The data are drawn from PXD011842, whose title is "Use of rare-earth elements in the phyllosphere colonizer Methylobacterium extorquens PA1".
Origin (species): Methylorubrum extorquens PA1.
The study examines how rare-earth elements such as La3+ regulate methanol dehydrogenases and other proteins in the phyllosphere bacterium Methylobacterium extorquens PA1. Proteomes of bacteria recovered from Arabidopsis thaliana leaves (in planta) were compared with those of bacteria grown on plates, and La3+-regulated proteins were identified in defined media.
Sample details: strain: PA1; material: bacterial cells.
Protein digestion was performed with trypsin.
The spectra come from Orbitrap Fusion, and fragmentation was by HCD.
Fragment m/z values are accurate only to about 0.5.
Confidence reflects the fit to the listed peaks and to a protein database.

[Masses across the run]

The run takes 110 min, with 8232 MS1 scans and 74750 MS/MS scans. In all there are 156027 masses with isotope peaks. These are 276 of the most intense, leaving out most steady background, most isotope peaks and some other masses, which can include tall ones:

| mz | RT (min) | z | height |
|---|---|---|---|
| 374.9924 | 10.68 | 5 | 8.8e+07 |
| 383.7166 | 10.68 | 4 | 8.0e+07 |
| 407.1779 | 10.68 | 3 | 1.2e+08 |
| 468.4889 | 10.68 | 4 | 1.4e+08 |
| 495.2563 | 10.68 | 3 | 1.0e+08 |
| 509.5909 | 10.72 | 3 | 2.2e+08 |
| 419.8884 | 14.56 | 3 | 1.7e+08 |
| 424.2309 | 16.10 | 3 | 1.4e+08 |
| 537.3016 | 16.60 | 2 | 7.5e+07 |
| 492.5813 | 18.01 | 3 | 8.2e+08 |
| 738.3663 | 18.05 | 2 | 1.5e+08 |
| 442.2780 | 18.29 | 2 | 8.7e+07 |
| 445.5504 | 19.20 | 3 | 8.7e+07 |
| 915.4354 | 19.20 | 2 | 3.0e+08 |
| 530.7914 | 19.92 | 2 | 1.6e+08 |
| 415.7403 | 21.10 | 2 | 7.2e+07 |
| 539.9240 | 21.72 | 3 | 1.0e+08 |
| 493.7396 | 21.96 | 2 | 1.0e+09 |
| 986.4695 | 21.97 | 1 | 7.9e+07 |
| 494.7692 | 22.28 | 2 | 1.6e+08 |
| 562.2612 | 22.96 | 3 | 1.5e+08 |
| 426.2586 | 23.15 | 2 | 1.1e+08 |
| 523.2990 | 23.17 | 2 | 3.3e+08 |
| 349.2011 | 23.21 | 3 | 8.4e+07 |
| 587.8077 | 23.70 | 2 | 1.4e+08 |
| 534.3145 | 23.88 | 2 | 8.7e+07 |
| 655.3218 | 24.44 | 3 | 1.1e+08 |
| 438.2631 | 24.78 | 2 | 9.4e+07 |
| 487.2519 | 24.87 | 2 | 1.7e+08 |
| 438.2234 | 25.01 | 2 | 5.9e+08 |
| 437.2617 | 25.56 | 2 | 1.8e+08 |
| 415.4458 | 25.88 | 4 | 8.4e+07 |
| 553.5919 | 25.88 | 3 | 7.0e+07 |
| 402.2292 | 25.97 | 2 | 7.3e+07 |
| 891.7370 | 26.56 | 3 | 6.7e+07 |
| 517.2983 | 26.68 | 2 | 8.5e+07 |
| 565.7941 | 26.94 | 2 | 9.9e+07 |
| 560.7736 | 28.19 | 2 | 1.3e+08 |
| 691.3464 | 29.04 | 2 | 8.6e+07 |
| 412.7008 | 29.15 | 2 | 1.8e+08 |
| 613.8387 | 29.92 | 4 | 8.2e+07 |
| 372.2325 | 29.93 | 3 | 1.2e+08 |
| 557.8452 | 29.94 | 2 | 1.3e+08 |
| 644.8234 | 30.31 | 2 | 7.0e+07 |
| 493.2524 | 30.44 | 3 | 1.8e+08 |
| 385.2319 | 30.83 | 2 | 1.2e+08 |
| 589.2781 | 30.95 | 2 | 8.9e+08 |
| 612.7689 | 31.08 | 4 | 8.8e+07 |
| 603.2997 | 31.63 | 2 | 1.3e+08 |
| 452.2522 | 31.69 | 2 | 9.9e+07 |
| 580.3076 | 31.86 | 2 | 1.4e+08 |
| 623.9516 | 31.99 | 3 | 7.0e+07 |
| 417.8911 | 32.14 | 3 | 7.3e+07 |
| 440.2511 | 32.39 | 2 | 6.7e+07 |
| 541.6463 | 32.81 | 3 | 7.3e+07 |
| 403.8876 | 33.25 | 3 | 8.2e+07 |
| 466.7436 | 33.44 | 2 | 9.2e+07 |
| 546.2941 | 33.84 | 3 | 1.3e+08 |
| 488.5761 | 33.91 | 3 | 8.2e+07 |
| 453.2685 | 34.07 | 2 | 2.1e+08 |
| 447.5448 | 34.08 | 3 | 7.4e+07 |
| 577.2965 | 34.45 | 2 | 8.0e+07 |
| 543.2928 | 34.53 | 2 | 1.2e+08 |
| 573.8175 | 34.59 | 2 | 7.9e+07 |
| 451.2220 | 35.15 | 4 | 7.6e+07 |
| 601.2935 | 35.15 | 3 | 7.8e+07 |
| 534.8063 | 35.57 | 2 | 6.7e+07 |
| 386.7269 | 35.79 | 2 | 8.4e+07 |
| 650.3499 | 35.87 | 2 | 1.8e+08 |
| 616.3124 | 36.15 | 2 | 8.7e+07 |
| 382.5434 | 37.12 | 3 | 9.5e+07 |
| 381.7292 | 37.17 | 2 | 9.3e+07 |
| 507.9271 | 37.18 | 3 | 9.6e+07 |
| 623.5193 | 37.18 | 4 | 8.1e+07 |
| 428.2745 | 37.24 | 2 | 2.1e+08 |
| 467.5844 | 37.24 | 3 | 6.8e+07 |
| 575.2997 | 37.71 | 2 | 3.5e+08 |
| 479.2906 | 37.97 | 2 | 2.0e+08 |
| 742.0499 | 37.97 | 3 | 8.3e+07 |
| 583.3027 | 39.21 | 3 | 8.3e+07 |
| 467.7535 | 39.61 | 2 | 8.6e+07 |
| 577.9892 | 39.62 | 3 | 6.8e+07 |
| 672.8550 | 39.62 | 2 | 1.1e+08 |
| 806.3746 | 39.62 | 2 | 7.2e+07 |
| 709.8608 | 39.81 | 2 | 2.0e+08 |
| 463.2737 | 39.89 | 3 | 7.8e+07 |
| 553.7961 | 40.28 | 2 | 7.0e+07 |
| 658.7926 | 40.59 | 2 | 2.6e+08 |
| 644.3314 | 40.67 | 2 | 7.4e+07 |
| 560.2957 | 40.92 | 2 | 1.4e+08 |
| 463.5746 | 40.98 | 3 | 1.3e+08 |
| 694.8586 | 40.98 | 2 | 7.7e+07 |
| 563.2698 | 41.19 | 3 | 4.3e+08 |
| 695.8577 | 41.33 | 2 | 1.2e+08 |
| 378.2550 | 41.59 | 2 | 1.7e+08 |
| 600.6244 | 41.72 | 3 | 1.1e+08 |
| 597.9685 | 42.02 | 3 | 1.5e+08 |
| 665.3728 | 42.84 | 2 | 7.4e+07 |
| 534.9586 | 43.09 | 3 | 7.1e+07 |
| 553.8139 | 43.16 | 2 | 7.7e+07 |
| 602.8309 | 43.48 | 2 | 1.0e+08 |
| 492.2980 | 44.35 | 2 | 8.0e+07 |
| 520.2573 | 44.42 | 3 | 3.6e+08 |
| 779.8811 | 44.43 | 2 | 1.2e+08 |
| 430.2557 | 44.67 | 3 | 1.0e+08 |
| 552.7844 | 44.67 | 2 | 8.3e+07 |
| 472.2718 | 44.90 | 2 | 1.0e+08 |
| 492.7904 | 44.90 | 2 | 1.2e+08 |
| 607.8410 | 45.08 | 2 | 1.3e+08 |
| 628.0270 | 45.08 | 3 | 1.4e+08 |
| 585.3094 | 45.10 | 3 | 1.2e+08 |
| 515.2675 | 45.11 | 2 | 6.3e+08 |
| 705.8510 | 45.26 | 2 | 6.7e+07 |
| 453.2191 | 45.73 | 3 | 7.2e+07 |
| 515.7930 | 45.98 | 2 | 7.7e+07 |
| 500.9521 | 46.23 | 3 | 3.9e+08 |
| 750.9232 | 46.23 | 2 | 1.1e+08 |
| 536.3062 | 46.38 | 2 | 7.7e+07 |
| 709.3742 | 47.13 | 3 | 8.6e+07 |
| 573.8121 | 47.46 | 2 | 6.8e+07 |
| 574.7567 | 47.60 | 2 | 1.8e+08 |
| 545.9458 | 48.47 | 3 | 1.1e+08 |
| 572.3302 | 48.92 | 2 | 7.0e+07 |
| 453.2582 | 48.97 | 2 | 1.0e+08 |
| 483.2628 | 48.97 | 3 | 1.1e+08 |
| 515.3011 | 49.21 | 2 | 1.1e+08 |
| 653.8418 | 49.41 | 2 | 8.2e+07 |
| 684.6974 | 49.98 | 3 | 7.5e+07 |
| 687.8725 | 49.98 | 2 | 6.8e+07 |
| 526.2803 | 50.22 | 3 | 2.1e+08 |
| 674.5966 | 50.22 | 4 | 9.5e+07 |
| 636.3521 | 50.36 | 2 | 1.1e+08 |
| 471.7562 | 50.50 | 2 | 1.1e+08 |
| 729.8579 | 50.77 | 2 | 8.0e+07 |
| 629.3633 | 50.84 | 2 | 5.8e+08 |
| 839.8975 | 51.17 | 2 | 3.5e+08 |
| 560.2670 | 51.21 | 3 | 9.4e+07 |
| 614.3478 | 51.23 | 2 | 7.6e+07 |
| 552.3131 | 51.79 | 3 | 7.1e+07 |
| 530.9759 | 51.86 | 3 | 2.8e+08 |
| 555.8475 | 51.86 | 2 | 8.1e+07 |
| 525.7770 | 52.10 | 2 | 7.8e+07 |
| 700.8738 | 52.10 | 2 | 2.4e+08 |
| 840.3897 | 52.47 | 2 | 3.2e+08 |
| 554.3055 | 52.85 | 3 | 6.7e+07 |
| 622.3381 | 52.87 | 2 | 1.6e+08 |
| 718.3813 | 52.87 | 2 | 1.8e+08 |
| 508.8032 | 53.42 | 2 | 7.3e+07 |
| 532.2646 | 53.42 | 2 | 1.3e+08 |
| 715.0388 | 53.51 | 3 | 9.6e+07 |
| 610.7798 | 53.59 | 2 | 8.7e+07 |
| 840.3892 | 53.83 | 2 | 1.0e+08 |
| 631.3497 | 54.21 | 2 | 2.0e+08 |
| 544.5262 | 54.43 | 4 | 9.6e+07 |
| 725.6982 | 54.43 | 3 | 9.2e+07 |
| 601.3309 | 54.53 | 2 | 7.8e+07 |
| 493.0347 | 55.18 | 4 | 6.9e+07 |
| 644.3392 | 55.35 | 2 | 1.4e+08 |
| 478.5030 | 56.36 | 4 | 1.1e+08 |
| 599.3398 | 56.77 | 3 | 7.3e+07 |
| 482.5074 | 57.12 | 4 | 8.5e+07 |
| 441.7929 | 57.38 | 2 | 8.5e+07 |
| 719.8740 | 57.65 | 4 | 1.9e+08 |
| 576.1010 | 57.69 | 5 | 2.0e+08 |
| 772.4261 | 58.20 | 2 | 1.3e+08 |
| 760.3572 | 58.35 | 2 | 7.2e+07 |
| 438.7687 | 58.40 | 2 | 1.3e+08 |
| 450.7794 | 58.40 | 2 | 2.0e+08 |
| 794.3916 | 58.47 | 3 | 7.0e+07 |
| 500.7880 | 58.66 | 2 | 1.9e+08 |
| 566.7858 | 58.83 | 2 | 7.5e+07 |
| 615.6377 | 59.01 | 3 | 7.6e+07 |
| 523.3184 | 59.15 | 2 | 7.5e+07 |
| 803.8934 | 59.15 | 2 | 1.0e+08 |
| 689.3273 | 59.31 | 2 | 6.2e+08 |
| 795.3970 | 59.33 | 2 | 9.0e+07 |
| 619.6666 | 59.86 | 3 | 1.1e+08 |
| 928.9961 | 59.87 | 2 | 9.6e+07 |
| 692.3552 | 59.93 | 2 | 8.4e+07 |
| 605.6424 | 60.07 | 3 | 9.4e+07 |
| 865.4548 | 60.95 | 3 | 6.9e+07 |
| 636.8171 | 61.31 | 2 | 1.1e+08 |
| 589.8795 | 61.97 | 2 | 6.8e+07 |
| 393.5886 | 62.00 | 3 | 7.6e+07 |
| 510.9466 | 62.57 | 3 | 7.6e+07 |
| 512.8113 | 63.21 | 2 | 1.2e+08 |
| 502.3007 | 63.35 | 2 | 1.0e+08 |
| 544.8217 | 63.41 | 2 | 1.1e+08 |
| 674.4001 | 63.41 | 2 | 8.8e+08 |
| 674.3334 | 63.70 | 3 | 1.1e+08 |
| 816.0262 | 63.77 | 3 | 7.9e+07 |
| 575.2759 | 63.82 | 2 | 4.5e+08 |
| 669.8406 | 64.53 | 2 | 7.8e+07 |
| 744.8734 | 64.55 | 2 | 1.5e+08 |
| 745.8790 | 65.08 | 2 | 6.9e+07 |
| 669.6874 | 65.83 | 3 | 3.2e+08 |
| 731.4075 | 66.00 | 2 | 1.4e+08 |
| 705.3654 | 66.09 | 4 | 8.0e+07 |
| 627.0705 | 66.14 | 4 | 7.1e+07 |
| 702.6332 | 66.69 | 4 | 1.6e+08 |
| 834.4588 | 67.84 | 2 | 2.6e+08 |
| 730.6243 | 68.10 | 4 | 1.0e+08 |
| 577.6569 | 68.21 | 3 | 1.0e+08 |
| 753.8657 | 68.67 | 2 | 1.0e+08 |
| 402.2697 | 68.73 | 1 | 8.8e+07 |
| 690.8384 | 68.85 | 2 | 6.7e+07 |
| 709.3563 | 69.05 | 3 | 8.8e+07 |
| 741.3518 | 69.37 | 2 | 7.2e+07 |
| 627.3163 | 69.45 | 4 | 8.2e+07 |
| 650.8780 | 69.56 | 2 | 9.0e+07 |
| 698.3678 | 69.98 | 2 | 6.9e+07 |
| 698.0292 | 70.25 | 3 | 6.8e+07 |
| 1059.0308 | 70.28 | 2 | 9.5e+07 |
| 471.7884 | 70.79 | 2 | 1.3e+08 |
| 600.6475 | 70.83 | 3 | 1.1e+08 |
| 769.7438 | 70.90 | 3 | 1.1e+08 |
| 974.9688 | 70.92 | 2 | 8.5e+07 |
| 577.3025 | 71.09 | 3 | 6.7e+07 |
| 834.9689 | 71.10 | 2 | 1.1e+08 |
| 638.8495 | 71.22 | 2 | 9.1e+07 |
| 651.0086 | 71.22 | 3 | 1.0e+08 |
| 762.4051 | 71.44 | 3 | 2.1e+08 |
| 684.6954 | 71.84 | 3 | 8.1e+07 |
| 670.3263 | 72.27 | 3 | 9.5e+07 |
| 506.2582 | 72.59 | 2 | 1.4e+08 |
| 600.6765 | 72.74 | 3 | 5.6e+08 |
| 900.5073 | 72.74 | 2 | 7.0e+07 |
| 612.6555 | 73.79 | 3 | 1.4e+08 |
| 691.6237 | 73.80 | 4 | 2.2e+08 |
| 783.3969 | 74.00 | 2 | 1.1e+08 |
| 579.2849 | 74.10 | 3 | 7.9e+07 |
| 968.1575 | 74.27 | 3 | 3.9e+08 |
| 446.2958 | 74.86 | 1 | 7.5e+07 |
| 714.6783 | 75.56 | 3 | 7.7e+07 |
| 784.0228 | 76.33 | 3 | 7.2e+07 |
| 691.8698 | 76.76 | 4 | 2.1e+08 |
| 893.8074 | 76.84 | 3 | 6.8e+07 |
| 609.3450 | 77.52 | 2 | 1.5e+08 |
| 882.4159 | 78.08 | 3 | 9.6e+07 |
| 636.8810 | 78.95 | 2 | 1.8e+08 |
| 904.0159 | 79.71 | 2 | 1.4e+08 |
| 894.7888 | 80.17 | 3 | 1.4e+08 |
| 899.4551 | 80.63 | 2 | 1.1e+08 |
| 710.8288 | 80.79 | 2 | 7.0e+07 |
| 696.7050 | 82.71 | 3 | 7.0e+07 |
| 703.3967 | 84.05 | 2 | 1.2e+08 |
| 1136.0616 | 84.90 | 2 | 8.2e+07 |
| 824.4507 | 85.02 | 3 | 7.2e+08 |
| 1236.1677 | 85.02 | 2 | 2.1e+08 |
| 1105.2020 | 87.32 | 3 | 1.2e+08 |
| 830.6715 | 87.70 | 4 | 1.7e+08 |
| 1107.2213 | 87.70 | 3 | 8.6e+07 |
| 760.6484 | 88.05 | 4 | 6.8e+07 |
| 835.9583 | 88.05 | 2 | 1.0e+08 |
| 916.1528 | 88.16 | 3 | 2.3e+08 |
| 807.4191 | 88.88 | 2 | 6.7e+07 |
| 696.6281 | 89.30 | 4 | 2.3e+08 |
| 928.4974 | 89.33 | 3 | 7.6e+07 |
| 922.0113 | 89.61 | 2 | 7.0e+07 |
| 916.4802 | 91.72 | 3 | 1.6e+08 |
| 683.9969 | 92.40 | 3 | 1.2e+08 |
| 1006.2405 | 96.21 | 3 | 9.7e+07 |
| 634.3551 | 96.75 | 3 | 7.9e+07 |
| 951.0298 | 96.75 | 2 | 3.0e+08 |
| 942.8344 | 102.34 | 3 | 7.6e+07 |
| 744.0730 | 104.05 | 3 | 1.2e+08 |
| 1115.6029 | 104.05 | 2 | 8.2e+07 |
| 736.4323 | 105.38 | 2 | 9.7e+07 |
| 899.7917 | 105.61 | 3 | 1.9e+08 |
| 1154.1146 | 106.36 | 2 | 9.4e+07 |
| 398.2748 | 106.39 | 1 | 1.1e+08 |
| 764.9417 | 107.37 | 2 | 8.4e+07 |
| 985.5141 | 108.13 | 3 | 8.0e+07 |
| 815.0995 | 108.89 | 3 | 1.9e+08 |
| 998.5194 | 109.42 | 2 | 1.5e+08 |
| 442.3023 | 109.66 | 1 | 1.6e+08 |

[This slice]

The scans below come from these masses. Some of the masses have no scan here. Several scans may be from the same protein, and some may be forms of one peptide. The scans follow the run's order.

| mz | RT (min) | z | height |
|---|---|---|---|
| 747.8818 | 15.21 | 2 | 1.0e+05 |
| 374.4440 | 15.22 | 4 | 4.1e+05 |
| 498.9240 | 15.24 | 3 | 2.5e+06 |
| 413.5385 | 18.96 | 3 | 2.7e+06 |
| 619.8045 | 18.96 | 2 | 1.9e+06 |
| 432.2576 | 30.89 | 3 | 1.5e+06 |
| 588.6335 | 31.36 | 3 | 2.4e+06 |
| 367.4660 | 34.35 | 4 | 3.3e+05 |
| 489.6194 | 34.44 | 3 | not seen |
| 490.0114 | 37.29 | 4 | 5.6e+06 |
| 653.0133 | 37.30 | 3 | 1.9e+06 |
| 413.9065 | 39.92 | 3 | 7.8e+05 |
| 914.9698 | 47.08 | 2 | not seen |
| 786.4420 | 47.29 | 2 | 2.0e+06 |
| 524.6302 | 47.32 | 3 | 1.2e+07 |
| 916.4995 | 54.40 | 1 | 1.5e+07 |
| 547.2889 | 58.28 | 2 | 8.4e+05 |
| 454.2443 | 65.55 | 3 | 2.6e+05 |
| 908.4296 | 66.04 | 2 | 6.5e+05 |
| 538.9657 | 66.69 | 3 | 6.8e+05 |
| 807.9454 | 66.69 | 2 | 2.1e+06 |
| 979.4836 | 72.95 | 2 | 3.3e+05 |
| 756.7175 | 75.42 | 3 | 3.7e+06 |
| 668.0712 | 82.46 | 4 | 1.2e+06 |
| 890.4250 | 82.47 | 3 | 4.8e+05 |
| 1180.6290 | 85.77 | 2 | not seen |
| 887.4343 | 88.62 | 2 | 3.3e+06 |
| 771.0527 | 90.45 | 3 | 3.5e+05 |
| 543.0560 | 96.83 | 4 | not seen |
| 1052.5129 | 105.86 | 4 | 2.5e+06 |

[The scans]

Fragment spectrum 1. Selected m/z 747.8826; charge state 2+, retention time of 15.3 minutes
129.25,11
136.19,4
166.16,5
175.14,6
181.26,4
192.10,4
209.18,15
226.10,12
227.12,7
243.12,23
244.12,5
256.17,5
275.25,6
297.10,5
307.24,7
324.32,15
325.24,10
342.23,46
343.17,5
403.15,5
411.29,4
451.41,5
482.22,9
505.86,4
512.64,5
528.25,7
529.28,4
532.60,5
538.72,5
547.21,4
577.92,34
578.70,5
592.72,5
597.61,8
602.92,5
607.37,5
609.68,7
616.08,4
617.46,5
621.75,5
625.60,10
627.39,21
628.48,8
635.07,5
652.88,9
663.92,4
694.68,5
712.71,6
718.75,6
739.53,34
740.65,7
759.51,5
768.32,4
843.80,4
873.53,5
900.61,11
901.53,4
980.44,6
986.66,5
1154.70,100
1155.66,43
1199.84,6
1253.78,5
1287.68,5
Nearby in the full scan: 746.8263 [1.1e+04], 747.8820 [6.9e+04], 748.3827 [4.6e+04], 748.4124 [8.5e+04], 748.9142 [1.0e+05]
Proposed peptide: AHSDALGPDEVKGAK
Confidence: highly likely
Next best: none in contention
Labelled peaks: 275.25 = y3 +GAK; 403.15 = y4 +K; 900.61 = y9; 1199.84 = y12 +DAL; 209.18 = b2 +AH; 411.29 = b4 +SD; 482.22 = b5 +A; 129.25 = y1-H2O; 181.26 = a2; 901.53 = y9 13C

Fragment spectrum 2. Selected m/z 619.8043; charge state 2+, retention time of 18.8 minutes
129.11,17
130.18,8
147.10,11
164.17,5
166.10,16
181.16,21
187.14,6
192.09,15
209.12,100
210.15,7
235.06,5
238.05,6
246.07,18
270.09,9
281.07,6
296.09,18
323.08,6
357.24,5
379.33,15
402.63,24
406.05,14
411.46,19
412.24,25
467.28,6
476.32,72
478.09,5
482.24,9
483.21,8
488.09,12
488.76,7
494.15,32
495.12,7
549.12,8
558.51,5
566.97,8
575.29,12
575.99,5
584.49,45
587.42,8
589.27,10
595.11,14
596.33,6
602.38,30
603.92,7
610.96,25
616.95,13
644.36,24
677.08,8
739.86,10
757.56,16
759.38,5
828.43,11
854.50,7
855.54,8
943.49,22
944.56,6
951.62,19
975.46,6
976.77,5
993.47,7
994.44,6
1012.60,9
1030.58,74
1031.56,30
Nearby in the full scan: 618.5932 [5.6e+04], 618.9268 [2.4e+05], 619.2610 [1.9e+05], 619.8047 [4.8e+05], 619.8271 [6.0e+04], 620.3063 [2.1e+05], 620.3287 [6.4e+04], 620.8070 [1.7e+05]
Against scan 1, this peptide measures about 256.16 Da lighter. The peaks in common include that scan's b2 and b5. Moved by the same mass: scan 1's y4 to 147.10 (y1 here), y9 to 644.36 (y6 here), y12 to 943.49 (y9 here).
Proposed peptide: AHSDALGPDEVK
Confidence: almost certain
Next best: none in contention
Labelled peaks: 147.10 = y1 +K; 246.07 = y2 +V; 587.42 = y5 +PDE; 644.36 = y6 +G; 757.56 = y7 +L; 379.33 = y7^2; 828.43 = y8 +A; 943.49 = y9 +D; 1030.58 = y10 +S; 584.49 = y11^2 +H; 209.12 = b2 +AH; 296.09 = b3 +S; 482.24 = b5 +DA; 595.11 = b6 +L; 993.47 = b10; 129.11 = y1-H2O; 357.24 = y3-H2O; 1012.60 = y10-H2O; 975.46 = b10-H2O; 181.16 = a2; 610.96 = parent-H2O^2; 944.56 = y9 13C; 1031.56 = y10 13C

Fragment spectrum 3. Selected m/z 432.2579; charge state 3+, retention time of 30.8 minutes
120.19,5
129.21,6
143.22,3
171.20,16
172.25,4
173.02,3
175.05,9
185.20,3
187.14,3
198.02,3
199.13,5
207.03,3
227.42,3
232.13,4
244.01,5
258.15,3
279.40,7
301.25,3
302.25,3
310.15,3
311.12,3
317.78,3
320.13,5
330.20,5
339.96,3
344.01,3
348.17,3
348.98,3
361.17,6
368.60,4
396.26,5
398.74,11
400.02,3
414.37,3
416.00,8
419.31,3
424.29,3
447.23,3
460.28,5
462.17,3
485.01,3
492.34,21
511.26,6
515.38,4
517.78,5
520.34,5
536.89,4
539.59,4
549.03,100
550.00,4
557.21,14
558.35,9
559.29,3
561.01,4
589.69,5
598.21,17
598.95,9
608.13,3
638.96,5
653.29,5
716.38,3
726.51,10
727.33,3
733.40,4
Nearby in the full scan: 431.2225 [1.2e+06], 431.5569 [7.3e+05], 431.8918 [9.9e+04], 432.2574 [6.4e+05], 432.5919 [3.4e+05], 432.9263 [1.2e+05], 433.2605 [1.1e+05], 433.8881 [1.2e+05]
Proposed peptide: VVITRPNVPSGR
Confidence: almost certain
Next best: none in contention
Labelled peaks: 175.05 = y1 +R; 232.13 = y2 +G; 515.38 = y5 +VPS; 726.51 = y7 +PN; 492.34 = y9^2 +TR; 549.03 = y10^2 +I; 598.21 = y11^2 +V; 199.13 = b2 +VV; 171.20 = a2; 727.33 = y7 13C

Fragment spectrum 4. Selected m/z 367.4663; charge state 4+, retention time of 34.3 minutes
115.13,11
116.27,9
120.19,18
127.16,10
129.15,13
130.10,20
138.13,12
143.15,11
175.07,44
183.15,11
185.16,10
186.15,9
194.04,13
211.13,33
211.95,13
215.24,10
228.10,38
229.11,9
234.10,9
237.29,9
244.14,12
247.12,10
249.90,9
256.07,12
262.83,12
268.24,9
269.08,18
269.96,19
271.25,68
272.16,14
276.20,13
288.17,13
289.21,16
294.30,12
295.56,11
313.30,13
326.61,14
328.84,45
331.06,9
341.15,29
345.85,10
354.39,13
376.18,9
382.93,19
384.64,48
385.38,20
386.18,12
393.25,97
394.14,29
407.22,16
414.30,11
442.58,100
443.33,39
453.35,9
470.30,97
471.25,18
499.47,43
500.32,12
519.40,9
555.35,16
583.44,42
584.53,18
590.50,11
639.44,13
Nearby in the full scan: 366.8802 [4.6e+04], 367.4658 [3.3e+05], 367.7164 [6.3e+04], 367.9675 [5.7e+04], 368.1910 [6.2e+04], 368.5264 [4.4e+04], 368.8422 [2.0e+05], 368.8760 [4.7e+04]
Proposed peptide: ARLELVEDRPIR
Confidence: almost certain
Next best: none in contention
Labelled peaks: 175.07 = y1 +R; 288.17 = y2 +I; 385.38 = y3 +P; 328.84 = y5^2 +DR; 393.25 = y6^2 +E; 442.58 = y7^2 +V; 499.47 = y8^2 +L; 228.10 = b2 +AR; 341.15 = b3 +L; 470.30 = b4 +E; 583.44 = b5 +L; 590.50 = b10^2; 313.30 = a3; 271.25 = y4^2 or y2-NH3; 471.25 = b4 13C; 584.53 = b5 13C

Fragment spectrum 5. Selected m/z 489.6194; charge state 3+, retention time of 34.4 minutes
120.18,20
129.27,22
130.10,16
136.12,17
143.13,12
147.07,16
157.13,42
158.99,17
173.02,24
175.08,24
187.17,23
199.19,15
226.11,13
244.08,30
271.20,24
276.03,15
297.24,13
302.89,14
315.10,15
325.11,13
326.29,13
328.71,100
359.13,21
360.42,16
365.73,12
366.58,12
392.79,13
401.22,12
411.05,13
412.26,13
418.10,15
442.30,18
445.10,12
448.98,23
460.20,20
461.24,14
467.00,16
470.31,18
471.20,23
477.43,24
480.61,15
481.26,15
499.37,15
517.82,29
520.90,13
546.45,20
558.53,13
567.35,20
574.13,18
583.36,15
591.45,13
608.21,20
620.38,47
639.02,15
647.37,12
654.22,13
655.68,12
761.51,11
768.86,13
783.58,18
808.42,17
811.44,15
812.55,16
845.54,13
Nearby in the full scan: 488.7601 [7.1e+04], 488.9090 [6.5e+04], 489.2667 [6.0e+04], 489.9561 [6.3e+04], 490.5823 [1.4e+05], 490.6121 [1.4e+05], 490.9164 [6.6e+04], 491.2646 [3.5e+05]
Same neutral mass as scan 4, at another charge and at about the same time. Recurring here: that scan's b4, b5, y1, y5^2 and y8^2.
Proposed peptide: ARLELVEDRPIR
Confidence: almost certain
Next best: none in contention
Labelled peaks: 175.08 = y1 +R; 328.71 = y5^2; 499.37 = y8^2 +LVE; 620.38 = y10^2 +LE; 470.31 = b4; 583.36 = b5 +L; 811.44 = b7 +VE; 157.13 = y1-H2O; 271.20 = y2-NH3 or y4^2

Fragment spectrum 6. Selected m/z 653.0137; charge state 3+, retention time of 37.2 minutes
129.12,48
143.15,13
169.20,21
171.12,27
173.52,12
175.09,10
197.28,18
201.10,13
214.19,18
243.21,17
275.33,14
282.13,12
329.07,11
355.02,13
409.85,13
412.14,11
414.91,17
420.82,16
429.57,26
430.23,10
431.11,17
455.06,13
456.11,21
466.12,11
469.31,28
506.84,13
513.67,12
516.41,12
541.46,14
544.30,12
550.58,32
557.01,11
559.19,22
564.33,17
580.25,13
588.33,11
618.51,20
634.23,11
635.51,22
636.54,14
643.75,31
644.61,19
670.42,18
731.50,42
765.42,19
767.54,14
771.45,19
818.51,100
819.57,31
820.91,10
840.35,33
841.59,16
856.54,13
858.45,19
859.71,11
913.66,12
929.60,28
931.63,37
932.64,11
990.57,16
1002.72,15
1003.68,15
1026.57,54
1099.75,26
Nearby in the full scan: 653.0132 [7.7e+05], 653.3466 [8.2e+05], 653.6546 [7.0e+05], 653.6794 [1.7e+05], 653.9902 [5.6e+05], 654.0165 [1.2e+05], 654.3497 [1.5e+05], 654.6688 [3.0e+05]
Proposed peptide: VAEKDGGNSPAISLDDIKK
Confidence: almost certain
Next best: none in contention
Labelled peaks: 275.33 = y2 +KK; 618.51 = y5 +DDI; 731.50 = y6 +L; 818.51 = y7 +S; 409.85 = y7^2; 931.63 = y8 +I; 1002.72 = y9 +A; 1099.75 = y10 +P; 550.58 = y10^2; 765.42 = y15^2; 929.60 = y18^2 +AEK; 171.12 = b2 +VA; 771.45 = b8; 858.45 = b9 +S; 1026.57 = b11 +PA; 129.12 = y1-H2O; 420.82 = b9-H2O^2; 469.31 = b10-H2O^2; 143.15 = a2; 670.42 = b14^2 or y13-H2O^2; 819.57 = y7 13C; 932.64 = y8 13C

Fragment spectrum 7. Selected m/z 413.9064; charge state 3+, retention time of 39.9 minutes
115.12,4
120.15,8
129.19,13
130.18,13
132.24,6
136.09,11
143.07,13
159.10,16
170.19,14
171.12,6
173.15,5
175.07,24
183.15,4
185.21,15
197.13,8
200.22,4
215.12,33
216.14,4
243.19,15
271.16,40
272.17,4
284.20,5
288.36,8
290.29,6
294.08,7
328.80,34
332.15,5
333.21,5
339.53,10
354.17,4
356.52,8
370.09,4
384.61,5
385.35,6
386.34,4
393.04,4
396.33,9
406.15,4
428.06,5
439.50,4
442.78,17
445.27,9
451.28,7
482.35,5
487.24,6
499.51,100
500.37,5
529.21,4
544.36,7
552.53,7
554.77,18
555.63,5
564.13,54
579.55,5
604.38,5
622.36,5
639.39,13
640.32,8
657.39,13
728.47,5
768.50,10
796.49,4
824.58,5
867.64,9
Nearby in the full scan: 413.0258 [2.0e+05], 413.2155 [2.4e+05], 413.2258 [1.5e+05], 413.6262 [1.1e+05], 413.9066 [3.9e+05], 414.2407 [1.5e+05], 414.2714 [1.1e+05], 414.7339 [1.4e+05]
Compared with scan 4, the neutral mass is about 227.14 Da lighter. Recurring here: scan 4's y1, y2, y3, y5^2, y7^2 and y8^2. Moved by the same mass: that scan's b4 to 243.19 (b2 here).
Proposed peptide: LELVEDRPIR
Confidence: almost certain
Next best: none in contention
Labelled peaks: 175.07 = y1 +R; 288.36 = y2 +I; 385.35 = y3 +P; 328.80 = y5^2 +DR; 442.78 = y7^2 +VE; 499.51 = y8^2 +L; 564.13 = y9^2 +E; 243.19 = b2 +LE; 639.39 = y5-NH3; 768.50 = y6-NH3; 215.12 = a2; 271.16 = y4^2 or y2-NH3

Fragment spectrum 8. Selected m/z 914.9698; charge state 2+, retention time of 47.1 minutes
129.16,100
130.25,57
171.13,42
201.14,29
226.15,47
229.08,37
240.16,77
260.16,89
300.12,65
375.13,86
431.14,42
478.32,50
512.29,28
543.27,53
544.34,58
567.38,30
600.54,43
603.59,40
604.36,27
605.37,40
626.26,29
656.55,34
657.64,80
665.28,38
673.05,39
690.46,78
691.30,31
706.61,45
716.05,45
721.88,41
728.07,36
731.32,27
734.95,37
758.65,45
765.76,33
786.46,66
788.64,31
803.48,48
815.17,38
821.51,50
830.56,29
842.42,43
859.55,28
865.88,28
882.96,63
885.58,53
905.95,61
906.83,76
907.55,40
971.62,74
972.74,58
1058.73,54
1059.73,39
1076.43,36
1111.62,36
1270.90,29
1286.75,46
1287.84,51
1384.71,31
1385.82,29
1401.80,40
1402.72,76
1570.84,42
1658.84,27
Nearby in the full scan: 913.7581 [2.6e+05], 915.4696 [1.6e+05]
Against scan 6, this peptide measures about 128.09 Da lighter. Recurring here: scan 6's b2. Moved by the same mass, divided by the ion's charge: scan 6's y6 to 603.59 (y5 here), y7 to 690.46 (y6 here), y8 to 803.48 (y7 here), y10 to 971.62 (y9 here), y18^2 to 865.88 (y17^2 here).
Proposed peptide: VAEKDGGNSPAISLDDIK
Confidence: almost certain
Next best: none in contention
Labelled peaks: 260.16 = y2 +IK; 375.13 = y3 +D; 603.59 = y5 +LD; 690.46 = y6 +S; 803.48 = y7 +I; 971.62 = y9 +PA; 1058.73 = y10 +S; 1286.75 = y13 +GGN; 1401.80 = y14 +D; 765.76 = y15^2 +K; 1658.84 = y16 +E; 865.88 = y17^2 +A; 171.13 = b2 +VA; 300.12 = b3 +E; 543.27 = b5 +KD; 600.54 = b6 +G; 728.07 = b15^2; 129.16 = y1-H2O; 905.95 = parent-H2O^2; 906.83 = parent-NH3^2; 691.30 = y6 13C; 972.74 = y9 13C; 1059.73 = y10 13C

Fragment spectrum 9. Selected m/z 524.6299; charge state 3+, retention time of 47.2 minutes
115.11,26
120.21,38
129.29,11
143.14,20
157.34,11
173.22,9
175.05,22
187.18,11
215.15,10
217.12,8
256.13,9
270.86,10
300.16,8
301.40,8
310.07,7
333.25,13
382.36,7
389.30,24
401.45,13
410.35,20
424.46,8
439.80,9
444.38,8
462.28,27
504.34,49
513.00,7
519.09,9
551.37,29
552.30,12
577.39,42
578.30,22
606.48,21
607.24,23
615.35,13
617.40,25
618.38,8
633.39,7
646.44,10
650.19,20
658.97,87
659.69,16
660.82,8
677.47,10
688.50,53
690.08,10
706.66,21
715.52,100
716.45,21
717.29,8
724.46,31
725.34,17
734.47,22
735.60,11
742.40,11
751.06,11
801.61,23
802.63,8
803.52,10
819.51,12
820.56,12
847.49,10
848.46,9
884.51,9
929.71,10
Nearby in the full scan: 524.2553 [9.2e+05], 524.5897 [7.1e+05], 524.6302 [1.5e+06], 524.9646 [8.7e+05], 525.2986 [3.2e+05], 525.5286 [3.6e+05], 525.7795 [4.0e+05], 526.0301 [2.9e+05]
Proposed peptide: AALSQGDKLAIDTIR
Confidence: almost certain
Next best: none in contention
Labelled peaks: 175.05 = y1 +R; 389.30 = y3 +TI; 504.34 = y4 +D; 617.40 = y5 +I; 688.50 = y6 +A; 801.61 = y7 +L; 401.45 = y7^2; 929.71 = y8 +K; 551.37 = y10^2 +GD; 615.35 = y11^2 +Q; 658.97 = y12^2 +S; 715.52 = y13^2 +L; 751.06 = y14^2 +A; 143.14 = b2 +AA; 256.13 = b3 +L; 884.51 = b9; 115.11 = a2; 618.38 = y5 13C; 802.63 = y7 13C

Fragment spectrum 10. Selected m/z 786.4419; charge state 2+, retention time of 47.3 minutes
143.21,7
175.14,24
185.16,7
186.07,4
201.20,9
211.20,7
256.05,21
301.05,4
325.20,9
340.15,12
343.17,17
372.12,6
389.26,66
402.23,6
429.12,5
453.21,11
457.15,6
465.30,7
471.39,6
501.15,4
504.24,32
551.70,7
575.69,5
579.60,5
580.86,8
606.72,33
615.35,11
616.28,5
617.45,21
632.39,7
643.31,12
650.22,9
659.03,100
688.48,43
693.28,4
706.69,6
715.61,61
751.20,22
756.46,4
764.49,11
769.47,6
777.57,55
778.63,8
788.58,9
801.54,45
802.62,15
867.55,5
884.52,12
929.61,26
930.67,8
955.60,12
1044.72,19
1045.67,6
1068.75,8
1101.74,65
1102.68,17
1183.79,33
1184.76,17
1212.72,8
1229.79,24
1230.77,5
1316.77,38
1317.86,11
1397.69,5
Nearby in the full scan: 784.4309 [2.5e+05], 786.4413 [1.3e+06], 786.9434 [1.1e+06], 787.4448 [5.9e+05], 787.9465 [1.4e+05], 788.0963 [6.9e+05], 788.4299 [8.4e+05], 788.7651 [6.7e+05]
Same neutral mass as scan 9, in a different charge state and at about the same time. Shared peaks include scan 9's y4, y5, y6, y7, y8, y12^2, y13^2 and y14^2.
Proposed peptide: AALSQGDKLAIDTIR
Confidence: almost certain
Next best: none in contention
Labelled peaks: 175.14 = y1 +R; 389.26 = y3 +TI; 504.24 = y4 +D; 617.45 = y5 +I; 688.48 = y6 +A; 801.54 = y7 +L; 929.61 = y8 +K; 465.30 = y8^2; 1044.72 = y9 +D; 1101.74 = y10 +G; 1229.79 = y11 +Q; 1316.77 = y12 +S; 659.03 = y12^2; 715.61 = y13^2 +L; 751.20 = y14^2 +A; 143.21 = b2 +AA; 343.17 = b4 +LS; 471.39 = b5 +Q; 643.31 = b7 +GD; 884.52 = b9 +KL; 955.60 = b10 +A; 1068.75 = b11 +I; 1183.79 = b12 +D; 1397.69 = b14 +TI; 1212.72 = y11-NH3; 325.20 = b4-H2O; 453.21 = b5-H2O; 867.55 = b9-NH3; 615.35 = y11^2 or a7; 777.57 = parent-H2O^2; 802.62 = y7 13C; 930.67 = y8 13C; 1045.67 = y9 13C; 1102.68 = y10 13C; 1184.76 = b12 13C; 1230.77 = y11 13C; 1317.86 = y12 13C

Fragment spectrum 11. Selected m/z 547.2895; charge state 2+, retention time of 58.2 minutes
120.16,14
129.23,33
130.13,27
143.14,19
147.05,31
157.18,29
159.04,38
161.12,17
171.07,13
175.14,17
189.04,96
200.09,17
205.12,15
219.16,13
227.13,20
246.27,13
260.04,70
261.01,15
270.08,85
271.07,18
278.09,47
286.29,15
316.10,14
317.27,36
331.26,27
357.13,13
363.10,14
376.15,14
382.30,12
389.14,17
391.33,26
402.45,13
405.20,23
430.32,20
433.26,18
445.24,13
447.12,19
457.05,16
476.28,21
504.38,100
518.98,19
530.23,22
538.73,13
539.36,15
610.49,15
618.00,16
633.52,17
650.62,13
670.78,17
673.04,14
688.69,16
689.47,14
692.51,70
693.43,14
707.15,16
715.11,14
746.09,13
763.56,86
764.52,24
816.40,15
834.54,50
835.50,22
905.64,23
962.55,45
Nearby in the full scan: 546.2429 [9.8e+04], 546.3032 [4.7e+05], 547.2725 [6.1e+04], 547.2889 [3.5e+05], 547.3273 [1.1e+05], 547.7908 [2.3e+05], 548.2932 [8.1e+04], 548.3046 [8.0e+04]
Proposed peptide: MGAAAFDIAVK
Confidence: almost certain
Next best: none in contention
Labelled peaks: 147.05 = y1 +K; 246.27 = y2 +V; 317.27 = y3 +A; 430.32 = y4 +I; 692.51 = y6 +FD; 763.56 = y7 +A; 382.30 = y7^2; 834.54 = y8 +A; 905.64 = y9 +A; 962.55 = y10 +G; 189.04 = b2 +MG; 260.04 = b3 +A; 331.26 = b4 +A; 129.23 = y1-H2O; 171.07 = b2-H2O; 161.12 = a2; 120.16 = imm F; 693.43 = y6 13C; 764.52 = y7 13C; 835.50 = y8 13C

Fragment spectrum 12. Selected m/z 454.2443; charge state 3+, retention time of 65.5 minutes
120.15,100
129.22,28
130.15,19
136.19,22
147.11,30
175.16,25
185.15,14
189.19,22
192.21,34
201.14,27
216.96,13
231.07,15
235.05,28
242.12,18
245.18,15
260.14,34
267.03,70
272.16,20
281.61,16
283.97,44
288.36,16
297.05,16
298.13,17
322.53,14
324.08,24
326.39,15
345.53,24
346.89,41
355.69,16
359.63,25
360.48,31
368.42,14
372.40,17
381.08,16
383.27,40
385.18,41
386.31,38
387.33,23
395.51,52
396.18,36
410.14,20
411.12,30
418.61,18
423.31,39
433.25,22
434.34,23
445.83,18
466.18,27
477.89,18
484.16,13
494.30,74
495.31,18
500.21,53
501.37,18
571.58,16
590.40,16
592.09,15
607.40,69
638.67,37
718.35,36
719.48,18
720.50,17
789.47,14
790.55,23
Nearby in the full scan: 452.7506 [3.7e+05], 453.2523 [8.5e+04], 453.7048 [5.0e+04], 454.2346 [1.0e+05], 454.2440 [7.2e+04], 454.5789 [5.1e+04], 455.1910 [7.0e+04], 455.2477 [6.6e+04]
Proposed peptide: EKLEAAERATSR
Confidence: highly likely
Next best: none in contention
Labelled peaks: 175.16 = y1 +R; 434.34 = y4 +ATS; 590.40 = y5 +R; 360.48 = y6^2 +E; 790.55 = y7 +A; 396.18 = y7^2 or b11^3; 500.21 = b4 or b9^2

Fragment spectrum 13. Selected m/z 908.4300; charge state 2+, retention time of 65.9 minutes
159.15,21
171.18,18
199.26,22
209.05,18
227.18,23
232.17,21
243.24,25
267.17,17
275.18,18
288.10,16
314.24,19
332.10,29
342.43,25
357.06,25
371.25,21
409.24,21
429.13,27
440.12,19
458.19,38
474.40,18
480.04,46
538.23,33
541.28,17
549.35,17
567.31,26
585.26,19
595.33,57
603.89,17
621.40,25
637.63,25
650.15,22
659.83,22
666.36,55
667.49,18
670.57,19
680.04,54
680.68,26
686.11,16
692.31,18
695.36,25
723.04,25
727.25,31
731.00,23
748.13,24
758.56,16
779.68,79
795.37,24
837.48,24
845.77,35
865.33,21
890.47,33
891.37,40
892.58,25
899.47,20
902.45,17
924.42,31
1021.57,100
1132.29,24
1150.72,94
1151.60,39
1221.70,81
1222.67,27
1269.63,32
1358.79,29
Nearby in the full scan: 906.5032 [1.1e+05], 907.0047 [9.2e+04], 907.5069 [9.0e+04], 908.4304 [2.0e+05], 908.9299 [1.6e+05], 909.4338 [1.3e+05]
Proposed peptide: AADAEHAEELSAFLEGR
Confidence: almost certain
Next best: none in contention
Labelled peaks: 232.17 = y2 +GR; 474.40 = y4 +LE; 621.40 = y5 +F; 692.31 = y6 +A; 892.58 = y8 +LS; 1021.57 = y9 +E; 1150.72 = y10 +E; 1221.70 = y11 +A; 1358.79 = y12 +H; 680.04 = y12^2; 837.48 = y15^2 +DAE; 458.19 = b5; 595.33 = b6 +H; 666.36 = b7 +A; 795.37 = b8 +E; 924.42 = b9 +E; 567.31 = a6; 779.68 = y7 or y14^2; 899.47 = parent-H2O^2; 667.49 = b7 13C; 1151.60 = y10 13C; 1222.67 = y11 13C

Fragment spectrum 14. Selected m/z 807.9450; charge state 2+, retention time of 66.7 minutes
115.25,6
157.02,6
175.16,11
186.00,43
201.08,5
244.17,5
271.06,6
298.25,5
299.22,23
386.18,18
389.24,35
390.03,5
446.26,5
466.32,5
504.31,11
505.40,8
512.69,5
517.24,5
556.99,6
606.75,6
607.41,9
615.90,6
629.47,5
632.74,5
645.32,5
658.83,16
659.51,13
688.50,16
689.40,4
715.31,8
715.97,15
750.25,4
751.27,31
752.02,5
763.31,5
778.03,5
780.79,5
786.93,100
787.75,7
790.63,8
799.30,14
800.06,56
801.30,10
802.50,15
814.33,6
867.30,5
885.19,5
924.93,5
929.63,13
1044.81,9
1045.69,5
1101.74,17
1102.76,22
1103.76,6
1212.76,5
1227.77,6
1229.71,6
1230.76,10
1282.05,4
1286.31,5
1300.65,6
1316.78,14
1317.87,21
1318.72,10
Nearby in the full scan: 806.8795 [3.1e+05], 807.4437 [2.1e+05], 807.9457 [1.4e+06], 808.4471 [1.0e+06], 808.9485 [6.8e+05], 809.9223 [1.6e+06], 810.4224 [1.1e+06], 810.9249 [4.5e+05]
Against scan 10, this peptide measures about 43.01 Da heavier. The peaks in common include scan 10's y8, y9, y10, y11, y12, y12^2, y13^2 and y14^2. Moved by the same mass: scan 10's b2 to 186.00, b4 to 386.18.
Proposed peptide: (+43.01)-AALSQGDKLAIDTIR
Confidence: highly likely
Next best: none in contention
Labelled peaks: 175.16 = y1 +R; 389.24 = y3 +TI; 504.31 = y4 +D; 688.50 = y6 +AI; 929.63 = y8 +KL; 1044.81 = y9 +D; 1101.74 = y10 +G; 1229.71 = y11 +Q; 1316.78 = y12 +S; 658.83 = y12^2; 715.31 = y13^2 +L; 751.27 = y14^2 +A; 115.25 = b1 +(+43.01)-A; 186.00 = b2 +A; 299.22 = b3 +L; 386.18 = b4 +S; 814.33 = b8; 157.02 = y1-H2O; 1212.76 = y11-NH3; 799.30 = parent-H2O^2; 689.40 = y6 13C; 1045.69 = y9 13C

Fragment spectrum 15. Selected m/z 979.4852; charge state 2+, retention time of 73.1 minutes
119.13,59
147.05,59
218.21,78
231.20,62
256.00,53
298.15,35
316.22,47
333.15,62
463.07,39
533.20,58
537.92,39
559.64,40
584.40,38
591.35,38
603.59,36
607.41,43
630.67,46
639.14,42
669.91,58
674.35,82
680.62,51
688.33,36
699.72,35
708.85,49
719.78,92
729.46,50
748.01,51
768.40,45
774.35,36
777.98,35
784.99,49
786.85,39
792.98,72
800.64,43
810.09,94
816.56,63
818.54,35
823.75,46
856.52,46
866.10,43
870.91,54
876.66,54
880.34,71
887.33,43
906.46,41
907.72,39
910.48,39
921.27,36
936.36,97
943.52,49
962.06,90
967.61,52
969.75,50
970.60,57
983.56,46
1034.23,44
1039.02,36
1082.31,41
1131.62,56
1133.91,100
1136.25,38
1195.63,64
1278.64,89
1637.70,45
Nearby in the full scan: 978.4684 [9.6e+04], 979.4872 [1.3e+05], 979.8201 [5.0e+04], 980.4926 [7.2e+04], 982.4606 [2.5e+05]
Proposed peptide: LPEGWDRDIPVFEADAK
Confidence: almost certain
Next best: none in contention
Labelled peaks: 147.05 = y1 +K; 218.21 = y2 +A; 333.15 = y3 +D; 533.20 = y5 +EA; 688.33 = y12^2; 810.09 = y14^2 +GW; 1278.64 = b11; 970.60 = parent-H2O^2

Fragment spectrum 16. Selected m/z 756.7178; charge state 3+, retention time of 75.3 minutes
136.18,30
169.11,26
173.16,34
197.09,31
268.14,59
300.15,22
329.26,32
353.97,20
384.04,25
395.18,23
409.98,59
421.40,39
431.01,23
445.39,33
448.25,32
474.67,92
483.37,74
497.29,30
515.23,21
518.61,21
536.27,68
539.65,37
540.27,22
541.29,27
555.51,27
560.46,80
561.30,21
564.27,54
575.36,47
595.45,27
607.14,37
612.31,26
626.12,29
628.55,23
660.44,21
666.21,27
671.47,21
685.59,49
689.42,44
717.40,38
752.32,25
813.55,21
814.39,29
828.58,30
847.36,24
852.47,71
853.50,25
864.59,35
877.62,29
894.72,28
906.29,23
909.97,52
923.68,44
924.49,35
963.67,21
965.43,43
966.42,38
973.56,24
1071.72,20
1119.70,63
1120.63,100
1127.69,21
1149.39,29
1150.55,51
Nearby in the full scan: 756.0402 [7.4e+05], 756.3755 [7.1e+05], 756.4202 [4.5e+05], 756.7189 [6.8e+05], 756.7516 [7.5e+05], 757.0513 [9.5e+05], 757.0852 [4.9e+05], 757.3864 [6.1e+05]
Proposed peptide: ANSGHAGAPMALAPVAYTLWNR
Confidence: highly likely
Next best: none in contention
Labelled peaks: 689.42 = y5; 852.47 = y6 +Y; 923.68 = y7 +A; 1119.70 = y9 +PV; 560.46 = y9^2; 965.43 = b11; 483.37 = b11^2; 539.65 = b12^2 +L; 575.36 = b13^2 +A; 671.47 = y5-H2O; 828.58 = y15-H2O^2; 169.11 = b2-NH3; 666.21 = b8 or y19^3; 136.18 = imm Y; 853.50 = y6 13C

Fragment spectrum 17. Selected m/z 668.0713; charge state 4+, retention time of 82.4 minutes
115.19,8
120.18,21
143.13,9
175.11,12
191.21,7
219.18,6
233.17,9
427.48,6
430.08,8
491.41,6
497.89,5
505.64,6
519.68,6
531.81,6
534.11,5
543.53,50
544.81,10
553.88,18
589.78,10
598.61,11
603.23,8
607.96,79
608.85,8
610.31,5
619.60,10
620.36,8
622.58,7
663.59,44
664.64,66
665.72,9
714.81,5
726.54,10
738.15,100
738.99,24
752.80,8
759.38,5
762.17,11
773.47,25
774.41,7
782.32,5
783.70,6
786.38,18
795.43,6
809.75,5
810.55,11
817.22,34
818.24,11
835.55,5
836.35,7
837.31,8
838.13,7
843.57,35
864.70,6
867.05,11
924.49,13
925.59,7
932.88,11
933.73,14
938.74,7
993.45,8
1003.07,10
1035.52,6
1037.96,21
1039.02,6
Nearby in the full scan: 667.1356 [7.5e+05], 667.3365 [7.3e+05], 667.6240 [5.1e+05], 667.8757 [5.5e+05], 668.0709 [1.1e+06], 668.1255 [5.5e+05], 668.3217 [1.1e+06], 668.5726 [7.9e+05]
Proposed peptide: AADAEHAEELSAFLEGRLPEGWDR
Confidence: almost certain
Next best: none in contention
Labelled peaks: 175.11 = y1 +R; 759.38 = y6; 543.53 = y9^2 +GRL; 607.96 = y10^2 +E; 664.64 = y11^2 +L; 773.47 = y13^2 +AF; 817.22 = y14^2 +S; 1037.96 = y18^2; 867.05 = y23^3; 143.13 = b2 +AA; 795.43 = b8; 924.49 = b9 +E; 598.61 = b12^2 +LSA; 993.45 = y17-H2O^2; 115.19 = a2; 738.15 = y12^2 or y19^3; 663.59 = parent-H2O^4; 120.18 = imm F; 925.59 = b9 13C

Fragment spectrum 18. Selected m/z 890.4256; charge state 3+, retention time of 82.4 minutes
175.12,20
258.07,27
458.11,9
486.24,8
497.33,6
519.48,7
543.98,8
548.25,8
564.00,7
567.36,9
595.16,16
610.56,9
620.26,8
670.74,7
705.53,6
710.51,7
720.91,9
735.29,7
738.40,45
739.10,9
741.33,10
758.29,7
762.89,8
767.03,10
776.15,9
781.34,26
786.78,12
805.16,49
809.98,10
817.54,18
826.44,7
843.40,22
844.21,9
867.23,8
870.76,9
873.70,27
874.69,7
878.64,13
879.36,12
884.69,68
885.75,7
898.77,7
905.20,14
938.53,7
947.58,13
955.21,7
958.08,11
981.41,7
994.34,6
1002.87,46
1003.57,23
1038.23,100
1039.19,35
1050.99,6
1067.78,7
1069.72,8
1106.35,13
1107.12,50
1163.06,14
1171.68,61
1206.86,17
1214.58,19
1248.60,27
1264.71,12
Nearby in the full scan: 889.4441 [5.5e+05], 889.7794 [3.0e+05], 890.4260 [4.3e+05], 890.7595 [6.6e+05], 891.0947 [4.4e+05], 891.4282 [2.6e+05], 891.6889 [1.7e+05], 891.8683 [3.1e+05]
Proposed peptide: AADAEHAEELSAFLEGRLPEGWDR
Confidence: highly likely
Next best: none in contention
Labelled peaks: 175.12 = y1 +R; 1214.58 = y10; 873.70 = y15^2; 1002.87 = y17^2 +EE; 1038.23 = y18^2 +A; 781.34 = y20^3 +EH; 1206.86 = y21^2 +A; 805.16 = y21^3; 843.40 = y22^3 +D; 258.07 = b3 +AAD; 458.11 = b5 +AE; 595.16 = b6 +H; 519.48 = b10^2; 741.33 = y6-H2O; 1106.35 = y19^2 or b11-H2O; 884.69 = parent-H2O^3

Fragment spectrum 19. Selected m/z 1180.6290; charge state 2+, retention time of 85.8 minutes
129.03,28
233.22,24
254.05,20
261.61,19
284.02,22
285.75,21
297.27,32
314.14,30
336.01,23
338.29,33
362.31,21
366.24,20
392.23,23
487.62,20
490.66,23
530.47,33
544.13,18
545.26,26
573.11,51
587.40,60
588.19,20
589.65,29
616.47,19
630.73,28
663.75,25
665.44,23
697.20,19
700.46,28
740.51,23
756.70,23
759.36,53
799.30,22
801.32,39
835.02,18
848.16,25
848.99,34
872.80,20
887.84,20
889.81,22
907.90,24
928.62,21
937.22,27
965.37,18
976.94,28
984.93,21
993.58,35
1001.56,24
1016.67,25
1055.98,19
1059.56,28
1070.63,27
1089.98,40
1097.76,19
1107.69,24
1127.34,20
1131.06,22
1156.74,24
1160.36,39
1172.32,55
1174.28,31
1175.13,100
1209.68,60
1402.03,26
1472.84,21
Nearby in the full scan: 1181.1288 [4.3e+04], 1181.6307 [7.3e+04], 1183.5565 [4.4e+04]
Proposed peptide: QGQYLDALASSSQVIVLGPAGTGK
Confidence: highly likely
Next best: none in contention
Labelled peaks: 362.31 = y4; 530.47 = y6 +PA; 587.40 = y7 +G; 700.46 = y8 +L; 799.30 = y9 +V; 314.14 = b3 +QGQ; 129.03 = y1-H2O; 297.27 = b3-NH3; 759.36 = b7-NH3

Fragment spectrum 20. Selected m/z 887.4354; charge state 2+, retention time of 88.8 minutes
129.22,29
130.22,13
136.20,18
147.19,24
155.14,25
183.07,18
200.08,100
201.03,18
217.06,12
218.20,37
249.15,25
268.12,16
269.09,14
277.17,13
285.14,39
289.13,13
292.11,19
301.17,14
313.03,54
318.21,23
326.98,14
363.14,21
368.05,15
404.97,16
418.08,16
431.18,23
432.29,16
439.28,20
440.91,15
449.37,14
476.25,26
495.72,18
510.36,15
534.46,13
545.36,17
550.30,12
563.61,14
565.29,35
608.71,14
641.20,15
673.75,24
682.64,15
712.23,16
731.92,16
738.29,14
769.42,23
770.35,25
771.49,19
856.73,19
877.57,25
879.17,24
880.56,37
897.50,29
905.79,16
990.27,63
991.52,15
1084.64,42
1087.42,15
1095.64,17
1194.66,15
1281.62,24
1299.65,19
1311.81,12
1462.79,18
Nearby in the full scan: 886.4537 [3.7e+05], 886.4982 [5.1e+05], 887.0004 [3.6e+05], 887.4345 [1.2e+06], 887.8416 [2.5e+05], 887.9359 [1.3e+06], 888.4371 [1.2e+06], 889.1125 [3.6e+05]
Proposed peptide: GAALYSQWQGFFEAAK
Confidence: almost certain
Next best: none in contention
Labelled peaks: 147.19 = y1 +K; 218.20 = y2 +A; 289.13 = y3 +A; 565.29 = y5 +FE; 769.42 = y7 +GF; 897.50 = y8 +Q; 449.37 = y8^2; 200.08 = b3 +GAA; 476.25 = b5 +LY; 877.57 = b8 +SQW; 1281.62 = y11-NH3; 545.36 = b6-H2O; 285.14 = a4; 129.22 = b2 or y1-H2O; 136.20 = imm Y

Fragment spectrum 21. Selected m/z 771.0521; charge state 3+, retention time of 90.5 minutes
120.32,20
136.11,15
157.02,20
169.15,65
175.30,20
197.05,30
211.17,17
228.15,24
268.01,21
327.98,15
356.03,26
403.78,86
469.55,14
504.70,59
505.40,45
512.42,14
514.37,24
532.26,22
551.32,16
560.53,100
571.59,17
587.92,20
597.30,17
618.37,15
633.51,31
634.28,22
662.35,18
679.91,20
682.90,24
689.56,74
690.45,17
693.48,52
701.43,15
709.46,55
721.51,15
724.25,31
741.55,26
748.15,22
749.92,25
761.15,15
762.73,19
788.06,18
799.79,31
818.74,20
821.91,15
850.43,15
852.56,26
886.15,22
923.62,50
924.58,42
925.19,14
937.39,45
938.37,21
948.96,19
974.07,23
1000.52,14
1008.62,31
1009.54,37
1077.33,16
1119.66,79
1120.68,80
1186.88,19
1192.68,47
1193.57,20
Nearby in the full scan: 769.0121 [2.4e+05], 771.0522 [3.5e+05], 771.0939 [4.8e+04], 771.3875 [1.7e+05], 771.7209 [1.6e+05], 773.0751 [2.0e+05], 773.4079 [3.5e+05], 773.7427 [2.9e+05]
Proposed peptide: no peptide assigned

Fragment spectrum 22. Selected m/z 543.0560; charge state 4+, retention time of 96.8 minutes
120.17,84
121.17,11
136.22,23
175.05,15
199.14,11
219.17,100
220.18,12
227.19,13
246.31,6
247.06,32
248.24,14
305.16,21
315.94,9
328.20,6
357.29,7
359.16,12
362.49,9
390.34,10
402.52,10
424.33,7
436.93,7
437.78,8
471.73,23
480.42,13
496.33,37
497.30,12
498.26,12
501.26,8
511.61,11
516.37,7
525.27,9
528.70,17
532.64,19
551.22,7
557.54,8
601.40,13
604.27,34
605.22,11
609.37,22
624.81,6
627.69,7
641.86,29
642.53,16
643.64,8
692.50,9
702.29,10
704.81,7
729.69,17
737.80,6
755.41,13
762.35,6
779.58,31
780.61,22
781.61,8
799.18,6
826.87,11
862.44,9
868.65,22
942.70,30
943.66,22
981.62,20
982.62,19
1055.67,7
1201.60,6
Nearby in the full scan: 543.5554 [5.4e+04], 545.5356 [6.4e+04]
Proposed peptide: FVLSAGHASMLLYGLLHLAR
Confidence: almost certain
Next best: none in contention
Labelled peaks: 175.05 = y1 +R; 246.31 = y2 +A; 359.16 = y3 +L; 496.33 = y4 +H; 609.37 = y5 +L; 305.16 = y5^2; 779.58 = y7 +GL; 942.70 = y8 +Y; 471.73 = y8^2; 1055.67 = y9 +L; 729.69 = y13^2; 532.64 = y14^3 +H; 826.87 = y15^2 +G; 862.44 = y16^2 +A; 604.27 = y17^3 +S; 247.06 = b2 +FV; 762.35 = y7-NH3; 219.17 = a2; 755.41 = a8; 390.34 = y7^2 or y10^3; 120.17 = imm F; 136.22 = imm Y; 497.30 = y4 13C; 943.66 = y8 13C

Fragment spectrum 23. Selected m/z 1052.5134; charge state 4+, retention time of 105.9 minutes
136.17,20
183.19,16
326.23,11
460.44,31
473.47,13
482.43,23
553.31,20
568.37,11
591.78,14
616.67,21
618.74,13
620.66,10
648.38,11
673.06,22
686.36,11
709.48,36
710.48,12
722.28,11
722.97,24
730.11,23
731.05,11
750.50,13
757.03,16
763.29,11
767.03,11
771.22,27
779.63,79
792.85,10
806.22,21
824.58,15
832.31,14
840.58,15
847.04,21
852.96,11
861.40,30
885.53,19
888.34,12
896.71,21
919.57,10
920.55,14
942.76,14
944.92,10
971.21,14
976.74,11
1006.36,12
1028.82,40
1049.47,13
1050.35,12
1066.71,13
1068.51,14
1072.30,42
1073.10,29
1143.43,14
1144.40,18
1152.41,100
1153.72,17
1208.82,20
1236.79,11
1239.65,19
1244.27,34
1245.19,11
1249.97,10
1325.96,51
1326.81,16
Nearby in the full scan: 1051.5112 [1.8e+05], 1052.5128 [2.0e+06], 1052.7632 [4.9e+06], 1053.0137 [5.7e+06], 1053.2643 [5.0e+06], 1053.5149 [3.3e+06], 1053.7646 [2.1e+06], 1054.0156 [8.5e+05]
Proposed peptide: LNRPDLPLFDYNVYAIC(+57.02)SDGDLMEGVSQEAASIAGHLR
Confidence: almost certain
Next best: none in contention
Labelled peaks: 482.43 = y4; 553.31 = y5 +A; 824.58 = y8 +ASI; 1239.65 = y12; 942.76 = y18^2; 971.21 = y19^2 +G; 1028.82 = y20^2 +D; 1072.30 = y21^2 +S; 1208.82 = y23^2 +IC(+57.02); 1244.27 = y24^2 +A; 1325.96 = y25^2 +Y; 709.48 = b6; 919.57 = b8 +PL; 460.44 = b8^2; 1066.71 = b9 +F; 673.06 = b11^2 +DY; 730.11 = b12^2 +N; 779.63 = b13^2 +V; 861.40 = b14^2 +Y; 896.71 = b15^2 +A; 648.38 = y6-H2O; 1152.41 = y22^2 or y11; 1153.72 = b20-H2O^2 or a10; 136.17 = imm Y; 710.48 = b6 13C

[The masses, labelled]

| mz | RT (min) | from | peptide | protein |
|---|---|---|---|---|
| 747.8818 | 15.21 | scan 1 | AHSDALGPDEVKGAK | Transketolase (B7KTA9) |
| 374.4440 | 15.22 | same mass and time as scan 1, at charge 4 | AHSDALGPDEVKGAK | Transketolase (B7KTA9) |
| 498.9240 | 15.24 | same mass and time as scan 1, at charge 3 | AHSDALGPDEVKGAK | Transketolase (B7KTA9) |
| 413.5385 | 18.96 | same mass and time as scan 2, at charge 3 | AHSDALGPDEVK | Transketolase (B7KTA9) |
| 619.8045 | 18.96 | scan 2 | AHSDALGPDEVK | Transketolase (B7KTA9) |
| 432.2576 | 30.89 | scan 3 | VVITRPNVPSGR | Phosphate starvation-inducible protein PhoH (A0A1S1P466) |
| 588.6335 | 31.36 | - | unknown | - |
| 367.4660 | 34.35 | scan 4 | ARLELVEDRPIR | Phosphate starvation-inducible protein PhoH (A0A1S1P466) |
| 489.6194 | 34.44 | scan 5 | ARLELVEDRPIR | Phosphate starvation-inducible protein PhoH (A0A1S1P466) |
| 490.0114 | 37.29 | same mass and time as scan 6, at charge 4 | VAEKDGGNSPAISLDDIKK | Transketolase (B7KTA9) |
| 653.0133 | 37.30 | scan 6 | VAEKDGGNSPAISLDDIKK | Transketolase (B7KTA9) |
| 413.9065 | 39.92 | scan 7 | LELVEDRPIR | Phosphate starvation-inducible protein PhoH (A0A1S1P466) |
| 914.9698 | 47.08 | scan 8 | VAEKDGGNSPAISLDDIK | Transketolase (B7KTA9) |
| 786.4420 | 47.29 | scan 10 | AALSQGDKLAIDTIR | Transketolase (B7KTA9) |
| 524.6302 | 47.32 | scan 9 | AALSQGDKLAIDTIR | Transketolase (B7KTA9) |
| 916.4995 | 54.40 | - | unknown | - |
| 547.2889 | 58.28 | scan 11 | MGAAAFDIAVK | Phosphate starvation-inducible protein PhoH (A0A1S1P466) |
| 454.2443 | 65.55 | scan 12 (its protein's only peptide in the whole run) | EKLEAAERATSR | Uncharacterized protein (B7KZE0) (rests on one peptide) |
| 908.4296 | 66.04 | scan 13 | AADAEHAEELSAFLEGR | Transketolase (B7KTA9) |
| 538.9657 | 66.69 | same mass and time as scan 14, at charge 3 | (+43.01)-AALSQGDKLAIDTIR | Transketolase (B7KTA9) |
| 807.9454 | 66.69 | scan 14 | (+43.01)-AALSQGDKLAIDTIR | Transketolase (B7KTA9) |
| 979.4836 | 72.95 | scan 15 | LPEGWDRDIPVFEADAK | Transketolase (B7KTA9) |
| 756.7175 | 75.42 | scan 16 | ANSGHAGAPMALAPVAYTLWNR | Transketolase (B7KTA9) |
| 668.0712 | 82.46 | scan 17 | AADAEHAEELSAFLEGRLPEGWDR | Transketolase (B7KTA9) |
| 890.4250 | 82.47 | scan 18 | AADAEHAEELSAFLEGRLPEGWDR | Transketolase (B7KTA9) |
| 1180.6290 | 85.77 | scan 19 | QGQYLDALASSSQVIVLGPAGTGK | Phosphate starvation-inducible protein PhoH (A0A1S1P466) |
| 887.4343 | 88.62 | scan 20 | GAALYSQWQGFFEAAK | Transketolase (B7KTA9) |
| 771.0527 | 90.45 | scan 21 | unknown | - |
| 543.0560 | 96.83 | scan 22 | FVLSAGHASMLLYGLLHLAR | Transketolase (B7KTA9) |
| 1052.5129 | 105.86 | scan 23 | LNRPDLPLFDYNVYAIC(+57.02)SDGDLMEGVSQEAASIAGHLR | Transketolase (B7KTA9) |

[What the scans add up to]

- Scans 1, 2, 6, 8, 9, 10, 13, 14, 15, 16, 17, 18, 20, 22 and 23: 12 peptides of Transketolase (Mchl_4964, B7KTA9, Methylorubrum extorquens). These scans cover residues 10-24, 34-55, 72-110, 158-195, 281-295 and 324-373 of its 691 residues.
- Scans 3, 4, 5, 7, 11 and 19: 5 peptides of Phosphate starvation-inducible protein PhoH (BK022_14655, A0A1S1P466, Methylorubrum extorquens). These scans cover residues 6-17, 39-62, 82-93 and 121-131 of its 238 residues.